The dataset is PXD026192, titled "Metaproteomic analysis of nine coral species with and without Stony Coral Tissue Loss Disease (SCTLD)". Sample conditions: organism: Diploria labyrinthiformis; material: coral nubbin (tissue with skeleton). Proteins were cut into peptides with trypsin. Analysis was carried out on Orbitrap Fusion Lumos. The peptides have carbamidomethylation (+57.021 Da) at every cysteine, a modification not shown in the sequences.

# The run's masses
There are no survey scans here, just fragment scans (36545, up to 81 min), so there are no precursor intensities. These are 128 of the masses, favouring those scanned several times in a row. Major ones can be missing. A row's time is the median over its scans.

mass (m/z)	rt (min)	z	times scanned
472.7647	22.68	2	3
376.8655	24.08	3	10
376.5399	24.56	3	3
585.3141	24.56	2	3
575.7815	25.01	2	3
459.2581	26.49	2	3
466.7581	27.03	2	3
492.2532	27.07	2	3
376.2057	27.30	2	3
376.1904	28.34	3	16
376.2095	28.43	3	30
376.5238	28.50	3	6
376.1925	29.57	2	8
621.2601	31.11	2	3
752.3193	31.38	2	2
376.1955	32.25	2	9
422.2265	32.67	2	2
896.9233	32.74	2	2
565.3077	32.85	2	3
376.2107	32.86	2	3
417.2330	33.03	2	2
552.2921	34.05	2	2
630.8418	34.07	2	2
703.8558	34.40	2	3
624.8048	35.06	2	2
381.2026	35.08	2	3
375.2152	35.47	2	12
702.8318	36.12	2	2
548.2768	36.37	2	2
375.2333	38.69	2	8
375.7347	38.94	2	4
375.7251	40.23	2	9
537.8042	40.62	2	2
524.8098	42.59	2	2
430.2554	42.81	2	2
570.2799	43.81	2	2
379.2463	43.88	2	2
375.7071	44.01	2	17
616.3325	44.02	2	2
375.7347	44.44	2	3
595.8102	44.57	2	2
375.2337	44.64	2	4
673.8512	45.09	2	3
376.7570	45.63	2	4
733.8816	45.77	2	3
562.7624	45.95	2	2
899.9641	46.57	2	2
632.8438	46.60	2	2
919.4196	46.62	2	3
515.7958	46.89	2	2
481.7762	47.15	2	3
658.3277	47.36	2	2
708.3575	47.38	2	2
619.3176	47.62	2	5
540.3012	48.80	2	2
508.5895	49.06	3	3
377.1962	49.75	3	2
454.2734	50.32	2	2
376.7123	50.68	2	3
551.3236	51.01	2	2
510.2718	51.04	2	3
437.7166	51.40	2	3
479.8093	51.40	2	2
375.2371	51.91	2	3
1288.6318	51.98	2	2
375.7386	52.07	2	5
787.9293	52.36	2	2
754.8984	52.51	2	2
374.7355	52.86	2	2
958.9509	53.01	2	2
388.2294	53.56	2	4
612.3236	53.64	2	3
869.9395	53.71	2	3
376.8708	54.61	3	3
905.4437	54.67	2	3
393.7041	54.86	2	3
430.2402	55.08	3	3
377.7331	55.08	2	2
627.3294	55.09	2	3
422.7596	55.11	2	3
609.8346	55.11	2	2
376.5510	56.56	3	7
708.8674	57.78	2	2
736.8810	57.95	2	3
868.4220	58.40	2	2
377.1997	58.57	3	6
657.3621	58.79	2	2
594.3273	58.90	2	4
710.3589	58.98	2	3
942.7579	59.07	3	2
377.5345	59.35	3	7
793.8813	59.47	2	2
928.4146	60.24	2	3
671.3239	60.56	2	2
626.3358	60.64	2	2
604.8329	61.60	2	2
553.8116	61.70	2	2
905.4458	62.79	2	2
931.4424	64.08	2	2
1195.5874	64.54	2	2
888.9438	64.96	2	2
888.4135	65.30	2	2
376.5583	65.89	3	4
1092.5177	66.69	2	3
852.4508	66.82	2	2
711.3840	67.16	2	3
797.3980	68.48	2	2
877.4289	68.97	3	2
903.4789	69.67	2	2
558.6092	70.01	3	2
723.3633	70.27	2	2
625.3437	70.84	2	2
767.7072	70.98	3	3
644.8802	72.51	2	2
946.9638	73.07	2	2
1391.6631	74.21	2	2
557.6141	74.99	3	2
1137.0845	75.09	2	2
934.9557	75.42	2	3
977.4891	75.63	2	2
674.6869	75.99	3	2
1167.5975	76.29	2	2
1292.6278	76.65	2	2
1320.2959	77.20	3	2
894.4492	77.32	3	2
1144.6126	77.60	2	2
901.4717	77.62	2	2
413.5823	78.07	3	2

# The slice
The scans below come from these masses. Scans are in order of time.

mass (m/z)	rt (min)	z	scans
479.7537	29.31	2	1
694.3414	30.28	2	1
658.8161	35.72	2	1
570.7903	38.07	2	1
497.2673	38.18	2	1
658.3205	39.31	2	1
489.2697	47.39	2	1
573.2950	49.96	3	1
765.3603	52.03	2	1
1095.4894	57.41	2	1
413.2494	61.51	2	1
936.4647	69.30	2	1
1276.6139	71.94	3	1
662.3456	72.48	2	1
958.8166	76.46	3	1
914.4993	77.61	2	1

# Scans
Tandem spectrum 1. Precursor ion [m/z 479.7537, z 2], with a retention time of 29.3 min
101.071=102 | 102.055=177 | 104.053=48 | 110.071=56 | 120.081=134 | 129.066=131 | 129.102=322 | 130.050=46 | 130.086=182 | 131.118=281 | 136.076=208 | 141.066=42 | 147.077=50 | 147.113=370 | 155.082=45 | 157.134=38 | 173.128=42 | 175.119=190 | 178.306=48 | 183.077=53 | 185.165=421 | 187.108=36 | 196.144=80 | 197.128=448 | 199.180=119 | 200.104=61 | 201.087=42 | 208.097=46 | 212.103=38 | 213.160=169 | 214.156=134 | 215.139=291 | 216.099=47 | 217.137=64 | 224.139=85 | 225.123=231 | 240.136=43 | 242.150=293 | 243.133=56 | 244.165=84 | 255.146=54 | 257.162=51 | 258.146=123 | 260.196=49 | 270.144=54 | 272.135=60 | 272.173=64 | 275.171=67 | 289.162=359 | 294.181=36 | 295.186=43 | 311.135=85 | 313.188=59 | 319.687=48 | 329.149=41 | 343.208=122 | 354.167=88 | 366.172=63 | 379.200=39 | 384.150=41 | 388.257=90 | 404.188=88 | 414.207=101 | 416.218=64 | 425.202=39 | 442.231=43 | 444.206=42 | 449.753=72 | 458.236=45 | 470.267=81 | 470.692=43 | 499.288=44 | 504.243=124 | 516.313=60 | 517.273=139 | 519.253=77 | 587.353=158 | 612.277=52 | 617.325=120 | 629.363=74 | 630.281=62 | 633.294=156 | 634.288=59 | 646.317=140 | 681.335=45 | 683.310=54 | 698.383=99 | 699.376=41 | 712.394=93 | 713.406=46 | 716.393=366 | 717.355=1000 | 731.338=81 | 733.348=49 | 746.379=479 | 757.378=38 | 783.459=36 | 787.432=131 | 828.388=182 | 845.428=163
Call: LQAELDNR [0.99]
Annotation: 717.355 [y6], 289.162 [y2], 242.150 [b2], 225.123 [b2-NH3], 175.119 [y1], 828.388 [y7-NH3], 102.055 [immonium E], 646.317 [y5], 517.273 [y4], 214.156 [a2], 101.071 [immonium Q], 414.207 [y7-H2O++], 404.188 [y3], 224.139 [b2-H2O], 272.135 [y2-NH3], 313.188 [b3], 442.231 [b4], 425.202 [b4-NH3]

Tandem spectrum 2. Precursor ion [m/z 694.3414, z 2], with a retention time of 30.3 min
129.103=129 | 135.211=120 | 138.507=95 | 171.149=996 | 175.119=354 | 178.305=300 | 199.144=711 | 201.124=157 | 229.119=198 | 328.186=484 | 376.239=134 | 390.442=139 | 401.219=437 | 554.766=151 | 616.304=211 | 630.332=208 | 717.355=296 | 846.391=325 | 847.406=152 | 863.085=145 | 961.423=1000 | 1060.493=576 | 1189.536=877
Call: no peptide assigned

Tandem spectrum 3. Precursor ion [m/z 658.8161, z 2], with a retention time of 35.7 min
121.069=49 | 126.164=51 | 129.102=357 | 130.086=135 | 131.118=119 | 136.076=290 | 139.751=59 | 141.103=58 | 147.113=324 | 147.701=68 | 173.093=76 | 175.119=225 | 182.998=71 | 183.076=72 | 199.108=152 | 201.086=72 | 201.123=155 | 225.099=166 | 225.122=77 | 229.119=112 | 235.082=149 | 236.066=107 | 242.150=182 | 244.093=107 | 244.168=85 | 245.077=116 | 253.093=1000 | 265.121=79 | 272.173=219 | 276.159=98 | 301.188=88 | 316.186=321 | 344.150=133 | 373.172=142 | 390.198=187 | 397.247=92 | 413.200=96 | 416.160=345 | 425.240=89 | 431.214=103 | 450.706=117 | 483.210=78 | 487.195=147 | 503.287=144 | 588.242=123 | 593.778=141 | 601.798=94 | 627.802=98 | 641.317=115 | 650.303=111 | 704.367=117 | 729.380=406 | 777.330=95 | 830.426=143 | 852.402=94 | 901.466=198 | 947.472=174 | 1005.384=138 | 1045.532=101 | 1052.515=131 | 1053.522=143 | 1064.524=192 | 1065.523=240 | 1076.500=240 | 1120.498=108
Call: N[Deamidated]HYATPEINEK [0.95]
Annotation: 253.093 [b2], 729.380 [y6], 129.102 [y1-H2O], 416.160 [b3], 147.113 [y1], 136.076 [immonium Y], 1065.523 [y9 M+1], 901.466 [y8], 1064.524 [y9], 390.198 [y3], 225.099 [a2], 199.108 [internal TP], 235.082 [b2-H2O], 487.195 [b4], 503.287 [y4], 830.426 [y7], 373.172 [y3-NH3], 130.086 [y1-NH3], 588.242 [b5], 650.303 [precursor-NH3++], 236.066 [b2-NH3], 244.093 [internal NE], 276.159 [y2], 173.093 [internal AT]

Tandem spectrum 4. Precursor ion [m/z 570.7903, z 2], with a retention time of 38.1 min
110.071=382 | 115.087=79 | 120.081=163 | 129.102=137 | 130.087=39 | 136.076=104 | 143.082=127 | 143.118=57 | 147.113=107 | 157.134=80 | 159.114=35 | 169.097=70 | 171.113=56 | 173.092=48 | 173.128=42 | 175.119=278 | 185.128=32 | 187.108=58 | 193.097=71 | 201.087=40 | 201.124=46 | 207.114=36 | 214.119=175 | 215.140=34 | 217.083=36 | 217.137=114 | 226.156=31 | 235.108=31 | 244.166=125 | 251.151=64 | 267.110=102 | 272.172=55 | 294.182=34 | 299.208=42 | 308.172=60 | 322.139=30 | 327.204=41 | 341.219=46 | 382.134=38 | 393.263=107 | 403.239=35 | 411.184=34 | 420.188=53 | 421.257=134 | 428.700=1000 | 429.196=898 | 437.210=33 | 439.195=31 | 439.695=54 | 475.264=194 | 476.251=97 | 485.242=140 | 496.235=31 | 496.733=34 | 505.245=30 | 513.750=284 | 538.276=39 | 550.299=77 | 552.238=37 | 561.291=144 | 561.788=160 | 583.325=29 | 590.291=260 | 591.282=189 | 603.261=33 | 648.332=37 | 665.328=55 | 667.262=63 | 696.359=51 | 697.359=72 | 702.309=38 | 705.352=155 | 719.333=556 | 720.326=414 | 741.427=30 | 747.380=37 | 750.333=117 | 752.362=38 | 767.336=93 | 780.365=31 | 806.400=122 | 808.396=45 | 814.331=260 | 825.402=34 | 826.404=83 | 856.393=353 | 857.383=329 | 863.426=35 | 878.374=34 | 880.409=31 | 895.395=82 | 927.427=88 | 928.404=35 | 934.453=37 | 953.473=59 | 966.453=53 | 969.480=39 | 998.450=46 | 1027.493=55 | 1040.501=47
Call: LGIHEDSVNR with an M+1 precursor [0.80]; LGIHEDSVN[Deamidated]R [0.05]
Either deamidation, or the instrument picked a heavier isotope.
Annotation for the first candidate: 428.700 [y7++], 719.333 [y6], 110.071 [immonium H], 856.393 [y7], 513.750 [y9++], 175.119 [y1], 590.291 [y5], 475.264 [y4], 561.788 [precursor-H2O++ M+1], 561.291 [precursor-H2O++], 485.242 [y8++], 421.257 [b4], 393.263 [a4], 550.299 [b5], 308.172 [internal GIH], 143.118 [a2], 171.113 [b2], 665.328 [b6], 420.188 [y7-NH3++], 969.480 [y8], 702.309 [y6-NH3], 752.362 [b7], 382.134 [internal HED], 505.245 [y9-NH3++]

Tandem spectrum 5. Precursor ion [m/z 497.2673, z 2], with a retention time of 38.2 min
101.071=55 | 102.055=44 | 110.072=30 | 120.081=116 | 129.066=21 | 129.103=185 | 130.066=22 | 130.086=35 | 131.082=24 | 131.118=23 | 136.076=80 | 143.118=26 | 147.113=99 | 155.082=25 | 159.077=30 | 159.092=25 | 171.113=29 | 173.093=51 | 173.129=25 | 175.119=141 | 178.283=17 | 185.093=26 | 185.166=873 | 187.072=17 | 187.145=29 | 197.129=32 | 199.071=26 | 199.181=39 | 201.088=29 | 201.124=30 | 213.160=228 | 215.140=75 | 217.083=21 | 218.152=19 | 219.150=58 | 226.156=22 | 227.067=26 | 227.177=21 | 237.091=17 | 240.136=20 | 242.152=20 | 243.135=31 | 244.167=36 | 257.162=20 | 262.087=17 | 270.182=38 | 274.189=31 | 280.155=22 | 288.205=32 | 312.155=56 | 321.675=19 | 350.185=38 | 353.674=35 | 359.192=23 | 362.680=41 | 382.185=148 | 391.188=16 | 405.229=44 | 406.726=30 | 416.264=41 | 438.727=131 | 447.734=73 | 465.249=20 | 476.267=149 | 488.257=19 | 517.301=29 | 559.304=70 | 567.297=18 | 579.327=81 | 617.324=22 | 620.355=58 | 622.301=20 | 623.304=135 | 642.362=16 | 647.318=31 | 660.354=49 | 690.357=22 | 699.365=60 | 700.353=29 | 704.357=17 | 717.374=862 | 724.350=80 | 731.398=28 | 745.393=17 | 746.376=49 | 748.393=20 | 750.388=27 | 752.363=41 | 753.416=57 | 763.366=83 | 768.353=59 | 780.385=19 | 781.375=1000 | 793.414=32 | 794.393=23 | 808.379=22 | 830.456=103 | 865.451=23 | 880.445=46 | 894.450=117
Call: VLGTM[Oxidation]AMVR [0.99]
Annotation: 781.375 [y7], 185.166 [a2], 717.374 [y7-CH4SO], 213.160 [b2], 476.267 [y4], 382.185 [y7-H2O++], 175.119 [y1], 623.304 [y5], 438.727 [y8-H2O++], 894.450 [y8], 830.456 [y8-CH4SO], 763.366 [y7-H2O], 724.350 [y6], 447.734 [y8++], 559.304 [y5-CH4SO], 312.155 [y5++], 660.354 [y6-CH4SO], 405.229 [y3], 362.680 [y6++], 270.182 [b3], 353.674 [y6-H2O++], 274.189 [y2], 159.077 [internal GT], 171.113 [internal LG], 143.118 [internal LG-CO], 131.082 [internal GT-CO], 359.192 [y7-CH4SO++], 280.155 [y5-CH4SO++], 257.162 [y2-NH3], 488.257 [precursor-H2O++], 391.188 [y7++]

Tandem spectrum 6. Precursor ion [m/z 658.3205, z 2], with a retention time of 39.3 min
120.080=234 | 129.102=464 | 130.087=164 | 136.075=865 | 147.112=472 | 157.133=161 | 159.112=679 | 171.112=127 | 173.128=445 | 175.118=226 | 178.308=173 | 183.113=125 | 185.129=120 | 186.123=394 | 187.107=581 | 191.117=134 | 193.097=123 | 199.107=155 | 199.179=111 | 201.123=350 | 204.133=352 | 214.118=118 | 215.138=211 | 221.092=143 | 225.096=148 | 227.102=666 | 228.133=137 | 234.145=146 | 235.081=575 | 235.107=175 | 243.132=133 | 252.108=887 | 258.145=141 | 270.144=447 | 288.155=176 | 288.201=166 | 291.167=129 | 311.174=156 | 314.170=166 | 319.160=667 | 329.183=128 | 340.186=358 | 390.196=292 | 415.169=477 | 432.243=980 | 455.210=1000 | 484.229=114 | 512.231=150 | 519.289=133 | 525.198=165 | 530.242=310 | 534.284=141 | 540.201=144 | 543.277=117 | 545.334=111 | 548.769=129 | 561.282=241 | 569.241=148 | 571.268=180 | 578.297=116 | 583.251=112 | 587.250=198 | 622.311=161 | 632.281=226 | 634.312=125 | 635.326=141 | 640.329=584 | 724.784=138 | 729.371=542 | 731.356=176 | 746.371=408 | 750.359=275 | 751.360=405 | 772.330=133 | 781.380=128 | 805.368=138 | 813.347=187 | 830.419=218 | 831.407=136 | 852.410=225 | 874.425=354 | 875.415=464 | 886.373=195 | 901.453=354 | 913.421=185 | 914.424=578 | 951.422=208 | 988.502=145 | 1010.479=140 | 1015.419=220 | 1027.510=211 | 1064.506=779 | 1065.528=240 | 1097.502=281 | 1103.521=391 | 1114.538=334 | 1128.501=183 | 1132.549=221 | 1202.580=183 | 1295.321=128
Relative to scan 3, this peptide measures about 0.99 Da lighter. Recurring here: that scan's y1, y3, y6, y7, y8 and y9. Shifted by that mass: that scan's b2 to 252.108, b3 to 415.169, b5 to 587.250.
Call: NHYATPEINEK [0.99]
Annotation: 455.210 [b8-NH3++], 252.108 [b2], 136.075 [immonium Y], 1064.506 [y9], 235.081 [b2-NH3], 729.371 [y6], 415.169 [b3], 147.112 [y1], 129.102 [y1-H2O], 270.144 [internal ATP], 340.186 [internal PEI], 901.453 [y8], 390.196 [y3], 830.419 [y7], 587.250 [b5], 813.347 [b7], 130.087 [y1-NH3], 512.231 [b9-NH3++], 569.241 [b5-H2O], 258.145 [y2-H2O]

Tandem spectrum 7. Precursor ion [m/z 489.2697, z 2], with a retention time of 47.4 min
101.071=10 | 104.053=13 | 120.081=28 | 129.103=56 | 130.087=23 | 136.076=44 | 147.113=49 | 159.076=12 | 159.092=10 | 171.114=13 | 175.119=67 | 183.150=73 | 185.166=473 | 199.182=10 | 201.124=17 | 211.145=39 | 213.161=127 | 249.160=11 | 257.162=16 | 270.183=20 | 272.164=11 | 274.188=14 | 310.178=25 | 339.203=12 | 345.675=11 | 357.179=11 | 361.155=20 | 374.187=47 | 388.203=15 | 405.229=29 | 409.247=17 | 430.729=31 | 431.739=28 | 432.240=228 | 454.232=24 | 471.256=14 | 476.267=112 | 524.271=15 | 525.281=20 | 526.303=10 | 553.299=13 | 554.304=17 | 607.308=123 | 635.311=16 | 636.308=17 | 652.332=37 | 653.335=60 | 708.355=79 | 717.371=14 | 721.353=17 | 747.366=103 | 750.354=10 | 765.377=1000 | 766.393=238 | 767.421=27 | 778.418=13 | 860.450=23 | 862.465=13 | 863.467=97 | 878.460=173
Compared with scan 5, the neutral mass is about 16.00 Da lighter. Recurring here: that scan's b2, b3, y1, y2, y3 and y4. Shifted by that mass: scan 5's y5 to 607.308, y6 to 708.355, y7 to 765.377, y8 to 878.460.
Call: VLGTMAMVR [0.99]
Annotation: 765.377 [y7], 185.166 [a2], 878.460 [y8], 213.161 [b2], 607.308 [y5], 476.267 [y4], 747.366 [y7-H2O], 708.355 [y6], 175.119 [y1], 374.187 [y7-H2O++], 430.729 [y8-H2O++], 405.229 [y3], 860.450 [y8-H2O], 361.155 [internal GTMA], 270.183 [b3], 257.162 [y2-NH3], 388.203 [y3-NH3], 274.188 [y2], 104.053 [immonium M], 171.114 [internal LG], 159.076 [internal GT], 345.675 [y6-H2O++]

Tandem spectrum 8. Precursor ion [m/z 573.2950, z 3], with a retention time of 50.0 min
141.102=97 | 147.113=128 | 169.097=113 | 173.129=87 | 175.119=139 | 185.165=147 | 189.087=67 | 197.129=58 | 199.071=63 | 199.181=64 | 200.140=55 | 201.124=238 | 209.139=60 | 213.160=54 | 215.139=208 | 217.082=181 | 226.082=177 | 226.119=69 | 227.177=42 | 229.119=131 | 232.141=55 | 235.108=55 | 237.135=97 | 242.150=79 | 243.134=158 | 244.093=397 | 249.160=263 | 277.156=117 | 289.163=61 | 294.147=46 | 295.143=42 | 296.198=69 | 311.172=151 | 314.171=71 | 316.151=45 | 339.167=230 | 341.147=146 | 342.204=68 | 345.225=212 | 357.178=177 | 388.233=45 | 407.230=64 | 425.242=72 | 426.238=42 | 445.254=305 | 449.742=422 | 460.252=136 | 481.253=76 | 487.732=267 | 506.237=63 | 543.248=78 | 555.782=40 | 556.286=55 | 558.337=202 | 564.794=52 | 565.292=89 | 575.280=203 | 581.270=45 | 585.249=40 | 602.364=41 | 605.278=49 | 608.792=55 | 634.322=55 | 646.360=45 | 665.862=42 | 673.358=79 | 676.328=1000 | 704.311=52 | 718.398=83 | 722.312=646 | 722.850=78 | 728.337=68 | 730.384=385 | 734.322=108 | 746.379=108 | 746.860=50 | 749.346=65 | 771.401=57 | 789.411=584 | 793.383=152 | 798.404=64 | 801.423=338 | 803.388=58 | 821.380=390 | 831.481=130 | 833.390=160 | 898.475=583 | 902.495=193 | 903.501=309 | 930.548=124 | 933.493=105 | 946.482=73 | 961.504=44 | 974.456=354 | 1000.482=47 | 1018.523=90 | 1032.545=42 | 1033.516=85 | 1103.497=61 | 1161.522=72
Call: HVGPNTDVPAGDIGVGGR [0.99]
Annotation: 898.475 [y10], 449.742 [y10++], 244.093 [internal AGD], 730.384 [y8], 801.423 [y9], 445.254 [y5], 558.337 [y6], 357.178 [y8-NH3++], 341.147 [internal PAGD], 175.119 [y1], 237.135 [b2], 673.358 [y7], 226.119 [internal PAG], 289.163 [y3], 209.139 [a2], 232.141 [y2], 316.151 [internal TDV], 388.233 [y4], 295.143 [b6-NH3++]

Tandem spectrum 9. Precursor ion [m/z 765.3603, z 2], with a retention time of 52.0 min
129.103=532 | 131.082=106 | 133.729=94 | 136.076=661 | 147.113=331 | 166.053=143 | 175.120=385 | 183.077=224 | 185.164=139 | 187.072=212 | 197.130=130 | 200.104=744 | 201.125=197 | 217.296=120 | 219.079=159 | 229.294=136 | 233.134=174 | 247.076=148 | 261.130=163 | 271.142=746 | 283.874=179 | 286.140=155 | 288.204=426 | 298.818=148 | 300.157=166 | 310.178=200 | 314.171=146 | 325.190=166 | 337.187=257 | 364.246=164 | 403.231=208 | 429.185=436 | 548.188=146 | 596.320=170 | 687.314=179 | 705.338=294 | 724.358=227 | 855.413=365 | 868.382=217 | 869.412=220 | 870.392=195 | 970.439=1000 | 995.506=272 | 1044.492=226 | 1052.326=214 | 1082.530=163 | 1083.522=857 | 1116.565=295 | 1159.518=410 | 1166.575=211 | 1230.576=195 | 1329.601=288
Call: EGLM[Oxidation]LDSSEELYK [0.99]
Annotation: 970.439 [y8], 1083.522 [y9], 136.076 [immonium Y], 129.103 [y1-H2O], 429.185 [b4-H2O], 855.413 [y7], 147.113 [y1], 187.072 [b2], 310.178 [y2], 300.157 [b3]

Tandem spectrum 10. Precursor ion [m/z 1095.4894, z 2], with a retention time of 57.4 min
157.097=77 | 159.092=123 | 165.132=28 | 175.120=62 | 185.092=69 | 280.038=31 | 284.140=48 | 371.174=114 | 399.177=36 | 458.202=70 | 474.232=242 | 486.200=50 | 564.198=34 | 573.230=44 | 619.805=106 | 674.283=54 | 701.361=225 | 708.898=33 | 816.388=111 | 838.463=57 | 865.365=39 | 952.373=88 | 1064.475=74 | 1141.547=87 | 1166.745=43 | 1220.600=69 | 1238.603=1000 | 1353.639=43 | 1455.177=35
Call: SPWSN[Deamidated]TYDPPLDDGAVPSDR [0.98]
Annotation: 1238.603 [y12], 474.232 [y4], 701.361 [y7], 159.092 [immonium W], 371.174 [b3], 816.388 [y8], 619.805 [y12++], 952.373 [b8], 1141.547 [y11], 157.097 [a2], 458.202 [b4], 1220.600 [y12-H2O], 185.092 [b2], 175.120 [y1], 674.283 [b6], 486.200 [internal PWSN[Deamidated]], 284.140 [internal PW], 573.230 [b5], 1353.639 [y13]

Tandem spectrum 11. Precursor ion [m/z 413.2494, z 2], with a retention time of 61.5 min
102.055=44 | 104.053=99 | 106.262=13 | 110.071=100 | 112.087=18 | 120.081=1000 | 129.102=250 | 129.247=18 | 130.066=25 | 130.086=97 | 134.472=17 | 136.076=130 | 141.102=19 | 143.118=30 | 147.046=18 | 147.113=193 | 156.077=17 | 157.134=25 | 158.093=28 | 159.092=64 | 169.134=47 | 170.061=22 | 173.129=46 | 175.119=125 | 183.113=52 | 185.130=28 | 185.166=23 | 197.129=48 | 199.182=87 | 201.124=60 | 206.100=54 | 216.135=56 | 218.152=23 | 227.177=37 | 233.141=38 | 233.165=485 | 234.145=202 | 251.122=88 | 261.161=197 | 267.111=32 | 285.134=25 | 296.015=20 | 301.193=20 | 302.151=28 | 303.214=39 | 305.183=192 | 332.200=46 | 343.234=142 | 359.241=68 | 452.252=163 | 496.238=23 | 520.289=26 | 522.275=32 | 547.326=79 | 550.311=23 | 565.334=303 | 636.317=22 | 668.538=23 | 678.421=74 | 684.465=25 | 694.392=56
Call: FLLFASK [0.99]
Annotation: 120.081 [immonium F], 233.165 [a2], 565.334 [y5], 129.102 [y1-H2O], 234.145 [y2], 261.161 [b2], 147.113 [y1], 305.183 [y3], 452.252 [y4], 130.086 [y1-NH3], 199.182 [internal LL-CO], 547.326 [y5-H2O], 678.421 [y6], 216.135 [y2-H2O], 332.200 [internal LFA], 227.177 [internal LL]

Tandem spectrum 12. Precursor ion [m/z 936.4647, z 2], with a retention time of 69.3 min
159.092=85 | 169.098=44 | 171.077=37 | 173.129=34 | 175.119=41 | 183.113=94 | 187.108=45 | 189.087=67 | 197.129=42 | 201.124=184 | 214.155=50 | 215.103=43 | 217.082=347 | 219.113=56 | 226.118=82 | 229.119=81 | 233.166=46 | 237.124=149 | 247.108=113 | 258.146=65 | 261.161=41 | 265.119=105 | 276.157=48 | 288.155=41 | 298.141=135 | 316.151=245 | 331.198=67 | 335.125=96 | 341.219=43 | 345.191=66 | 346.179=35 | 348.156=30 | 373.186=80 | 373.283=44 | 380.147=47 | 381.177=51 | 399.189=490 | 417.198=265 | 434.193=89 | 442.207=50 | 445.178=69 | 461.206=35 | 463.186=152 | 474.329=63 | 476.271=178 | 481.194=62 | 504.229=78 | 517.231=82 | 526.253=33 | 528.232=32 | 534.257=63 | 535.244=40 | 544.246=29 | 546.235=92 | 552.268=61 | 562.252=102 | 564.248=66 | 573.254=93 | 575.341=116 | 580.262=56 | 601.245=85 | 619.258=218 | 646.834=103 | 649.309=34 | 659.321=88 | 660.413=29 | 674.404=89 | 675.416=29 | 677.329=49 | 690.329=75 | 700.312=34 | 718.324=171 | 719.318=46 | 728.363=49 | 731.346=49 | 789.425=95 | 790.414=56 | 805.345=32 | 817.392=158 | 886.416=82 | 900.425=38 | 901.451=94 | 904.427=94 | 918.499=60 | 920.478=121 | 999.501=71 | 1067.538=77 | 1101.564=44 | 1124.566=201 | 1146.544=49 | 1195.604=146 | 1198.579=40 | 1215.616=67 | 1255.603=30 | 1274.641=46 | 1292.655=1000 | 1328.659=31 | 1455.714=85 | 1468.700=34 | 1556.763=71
Call: TDVTYPAGFMDVVSIEK [0.99]
Annotation: 1292.655 [y12], 399.189 [b4-H2O], 217.082 [b2], 417.198 [b4], 316.151 [b3], 619.258 [internal PAGFMD], 1124.566 [y10], 201.124 [internal VT], 476.271 [y4], 237.124 [internal TY-CO], 1195.604 [y11], 298.141 [b3-H2O], 920.478 [y8], 575.341 [y5], 247.108 [internal TY-H2O], 265.119 [internal TY], 646.834 [y12++], 562.252 [b5-H2O], 183.113 [internal VT-H2O], 674.404 [y6], 1455.714 [y13], 226.118 [internal PAG], 373.186 [internal PAGF], 504.229 [internal PAGFM], 1067.538 [y9], 1556.763 [y14], 189.087 [a2], 258.146 [y2-H2O], 552.268 [a5], 580.262 [b5], 728.363 [y13++], 276.157 [y2], 1274.641 [y12-H2O], 187.108 [internal VS], 169.098 [internal PA], 215.103 [internal DV], 288.155 [a3], 173.129 [internal VT-CO]

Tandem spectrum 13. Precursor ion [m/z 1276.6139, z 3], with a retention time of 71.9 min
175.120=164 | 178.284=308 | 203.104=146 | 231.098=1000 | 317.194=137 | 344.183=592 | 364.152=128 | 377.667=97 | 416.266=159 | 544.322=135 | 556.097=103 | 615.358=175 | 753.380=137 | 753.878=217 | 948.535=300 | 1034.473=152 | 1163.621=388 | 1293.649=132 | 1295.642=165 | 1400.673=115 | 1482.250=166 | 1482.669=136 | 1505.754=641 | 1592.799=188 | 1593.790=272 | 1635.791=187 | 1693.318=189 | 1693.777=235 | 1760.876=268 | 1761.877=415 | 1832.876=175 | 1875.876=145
Call: not identified

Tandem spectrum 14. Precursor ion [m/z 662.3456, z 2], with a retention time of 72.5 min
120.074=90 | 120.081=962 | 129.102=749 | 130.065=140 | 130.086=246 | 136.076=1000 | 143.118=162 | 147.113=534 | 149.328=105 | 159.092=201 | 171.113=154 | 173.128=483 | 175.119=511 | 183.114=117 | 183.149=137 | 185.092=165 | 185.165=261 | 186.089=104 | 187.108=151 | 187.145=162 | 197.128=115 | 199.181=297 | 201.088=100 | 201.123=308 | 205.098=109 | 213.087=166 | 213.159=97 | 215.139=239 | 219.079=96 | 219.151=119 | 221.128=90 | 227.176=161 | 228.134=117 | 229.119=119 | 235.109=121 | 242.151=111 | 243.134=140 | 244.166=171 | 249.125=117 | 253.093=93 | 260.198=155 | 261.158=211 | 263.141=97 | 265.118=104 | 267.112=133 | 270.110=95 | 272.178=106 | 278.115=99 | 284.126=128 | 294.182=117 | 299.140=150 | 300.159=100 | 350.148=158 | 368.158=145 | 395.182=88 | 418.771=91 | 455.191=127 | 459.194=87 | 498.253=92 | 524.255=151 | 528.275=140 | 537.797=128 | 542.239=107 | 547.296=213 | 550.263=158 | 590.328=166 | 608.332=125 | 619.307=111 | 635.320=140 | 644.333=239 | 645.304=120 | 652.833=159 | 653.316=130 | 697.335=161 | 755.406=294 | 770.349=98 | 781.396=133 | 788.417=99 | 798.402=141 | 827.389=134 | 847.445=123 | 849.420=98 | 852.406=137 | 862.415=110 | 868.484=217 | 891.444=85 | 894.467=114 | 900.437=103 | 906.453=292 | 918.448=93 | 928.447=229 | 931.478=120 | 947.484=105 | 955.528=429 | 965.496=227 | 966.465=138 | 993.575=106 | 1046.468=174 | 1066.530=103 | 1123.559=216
Call: ETHSIFFNSLK with an M+1 precursor [0.99]
Annotation: 120.081 [immonium F], 129.102 [y1-H2O], 147.113 [y1], 955.528 [y8], 755.406 [y6], 130.086 [y1-NH3], 868.484 [y7], 1046.468 [b9-NH3], 213.087 [b2-H2O], 590.328 [y5-H2O], 697.335 [b6-H2O], 652.833 [precursor-H2O++], 350.148 [b3-H2O], 550.263 [b5-H2O], 260.198 [y2], 368.158 [b3], 653.316 [precursor-NH3++], 537.797 [y9-H2O++], 455.191 [b4], 608.332 [y5], 862.415 [b7]

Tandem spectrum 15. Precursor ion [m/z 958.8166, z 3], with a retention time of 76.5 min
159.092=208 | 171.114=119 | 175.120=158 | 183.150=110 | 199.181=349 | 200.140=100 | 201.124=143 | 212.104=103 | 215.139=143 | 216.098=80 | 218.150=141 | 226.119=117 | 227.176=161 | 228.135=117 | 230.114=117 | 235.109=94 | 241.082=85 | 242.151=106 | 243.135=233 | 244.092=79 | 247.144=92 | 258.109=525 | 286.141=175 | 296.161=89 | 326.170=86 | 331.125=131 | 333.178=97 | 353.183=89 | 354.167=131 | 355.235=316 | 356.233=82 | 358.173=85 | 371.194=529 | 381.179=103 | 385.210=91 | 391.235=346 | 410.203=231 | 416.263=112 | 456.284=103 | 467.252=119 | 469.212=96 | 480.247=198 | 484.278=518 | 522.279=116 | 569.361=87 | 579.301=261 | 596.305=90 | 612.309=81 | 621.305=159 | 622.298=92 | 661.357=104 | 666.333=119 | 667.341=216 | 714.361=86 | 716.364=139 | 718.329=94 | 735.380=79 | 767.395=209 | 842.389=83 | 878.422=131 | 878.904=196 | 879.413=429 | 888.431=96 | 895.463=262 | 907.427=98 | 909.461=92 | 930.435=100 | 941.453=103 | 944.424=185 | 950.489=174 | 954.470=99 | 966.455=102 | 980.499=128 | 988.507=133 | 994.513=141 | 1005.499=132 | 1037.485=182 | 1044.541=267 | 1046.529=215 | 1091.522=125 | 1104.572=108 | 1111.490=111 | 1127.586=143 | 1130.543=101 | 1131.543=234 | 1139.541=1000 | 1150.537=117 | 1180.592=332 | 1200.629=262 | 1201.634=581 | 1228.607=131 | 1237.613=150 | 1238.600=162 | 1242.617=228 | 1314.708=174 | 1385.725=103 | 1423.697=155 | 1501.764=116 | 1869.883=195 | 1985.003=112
Call: LIQELPPTNPNSFWSIASYHGMPFK [0.99]
Annotation: 1139.541 [y20++], 371.194 [internal IQE], 484.278 [b4], 879.413 [y7], 199.181 [a2], 391.235 [y3], 355.235 [b3], 1200.629 [b11-NH3], 579.301 [y5], 410.203 [internal PPTN], 1242.617 [b22++], 159.092 [immonium W], 1037.485 [y9], 227.176 [b2], 621.305 [internal PPTNPN], 1423.697 [y12], 1237.613 [y11], 716.364 [y6], 467.252 [b4-NH3], 522.279 [y4], 456.284 [a4], 966.455 [y8], 1130.543 [y20-H2O++], 353.183 [internal IQE-H2O], 296.161 [internal PPT]

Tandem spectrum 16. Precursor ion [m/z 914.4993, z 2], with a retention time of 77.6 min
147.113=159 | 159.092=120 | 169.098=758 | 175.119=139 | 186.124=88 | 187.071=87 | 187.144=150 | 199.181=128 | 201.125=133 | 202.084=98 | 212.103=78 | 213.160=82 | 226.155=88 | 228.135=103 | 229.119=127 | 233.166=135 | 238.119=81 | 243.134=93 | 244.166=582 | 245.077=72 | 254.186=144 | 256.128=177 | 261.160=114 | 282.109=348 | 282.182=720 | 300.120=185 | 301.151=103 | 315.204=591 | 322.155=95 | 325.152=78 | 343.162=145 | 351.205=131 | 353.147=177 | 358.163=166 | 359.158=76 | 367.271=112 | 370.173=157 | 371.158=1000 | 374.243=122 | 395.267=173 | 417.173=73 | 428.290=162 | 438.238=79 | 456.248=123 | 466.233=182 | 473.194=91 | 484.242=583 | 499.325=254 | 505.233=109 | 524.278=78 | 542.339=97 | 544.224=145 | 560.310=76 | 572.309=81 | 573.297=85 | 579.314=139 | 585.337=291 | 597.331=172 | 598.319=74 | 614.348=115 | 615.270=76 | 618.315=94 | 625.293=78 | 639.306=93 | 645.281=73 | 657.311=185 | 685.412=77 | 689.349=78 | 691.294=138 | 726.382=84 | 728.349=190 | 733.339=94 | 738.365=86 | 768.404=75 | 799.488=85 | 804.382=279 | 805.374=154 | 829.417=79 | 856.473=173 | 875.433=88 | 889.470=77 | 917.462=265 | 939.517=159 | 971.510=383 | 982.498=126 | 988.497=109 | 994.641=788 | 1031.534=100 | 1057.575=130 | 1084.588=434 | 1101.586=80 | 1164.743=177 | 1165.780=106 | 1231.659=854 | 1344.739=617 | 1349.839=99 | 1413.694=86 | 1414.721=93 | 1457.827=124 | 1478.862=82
Call: N[Deamidated]SPAIIFIDEIDAIAPK [0.80]; N[Deamidated]SPAILFIDEIDAIAPK [0.20]
Mass alone cannot separate the I and L versions.
Annotation for the first candidate: 371.158 [b4], 1231.659 [y11], 169.098 [internal PA], 282.182 [internal PAI], 1344.739 [y12], 315.204 [y3], 484.242 [b5], 244.166 [y2], 1084.588 [y10], 971.510 [y9], 282.109 [b3-H2O], 499.325 [y5], 300.120 [b3], 466.233 [b5-H2O], 353.147 [b4-H2O], 256.128 [internal SPA], 856.473 [y8], 395.267 [internal PAII], 597.331 [b6], 358.163 [internal IDE], 428.290 [y4], 147.113 [y1], 343.162 [a4], 579.314 [b6-H2O], 233.166 [internal IF-CO], 201.125 [internal ID-CO], 229.119 [internal ID], 1457.827 [y13], 456.248 [a5], 374.243 [internal IIF], 614.348 [y6], 261.160 [internal IF], 505.233 [internal FIDE], 542.339 [internal PAIIF], 243.134 [internal EI], 226.155 [y2-H2O], 187.071 [internal DA], 726.382 [b7-H2O], 238.119 [internal SPA-H2O], 245.077 [internal DE]

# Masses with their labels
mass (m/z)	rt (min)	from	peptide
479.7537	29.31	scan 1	LQAELDNR
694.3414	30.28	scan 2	no label
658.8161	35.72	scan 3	N[Deamidated]HYATPEINEK
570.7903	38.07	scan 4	LGIHEDSVNR with an M+1 precursor (uncertain)
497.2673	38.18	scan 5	VLGTM[Oxidation]AMVR
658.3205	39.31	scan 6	NHYATPEINEK
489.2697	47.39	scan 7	VLGTMAMVR
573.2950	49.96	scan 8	HVGPNTDVPAGDIGVGGR
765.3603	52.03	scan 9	EGLM[Oxidation]LDSSEELYK
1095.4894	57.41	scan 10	SPWSN[Deamidated]TYDPPLDDGAVPSDR
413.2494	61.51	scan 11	FLLFASK
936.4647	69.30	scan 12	TDVTYPAGFMDVVSIEK
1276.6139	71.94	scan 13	no label
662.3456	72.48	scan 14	ETHSIFFNSLK with an M+1 precursor
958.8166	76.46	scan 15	LIQELPPTNPNSFWSIASYHGMPFK
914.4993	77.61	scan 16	N[Deamidated]SPAIIFIDEIDAIAPK (I or L uncertain)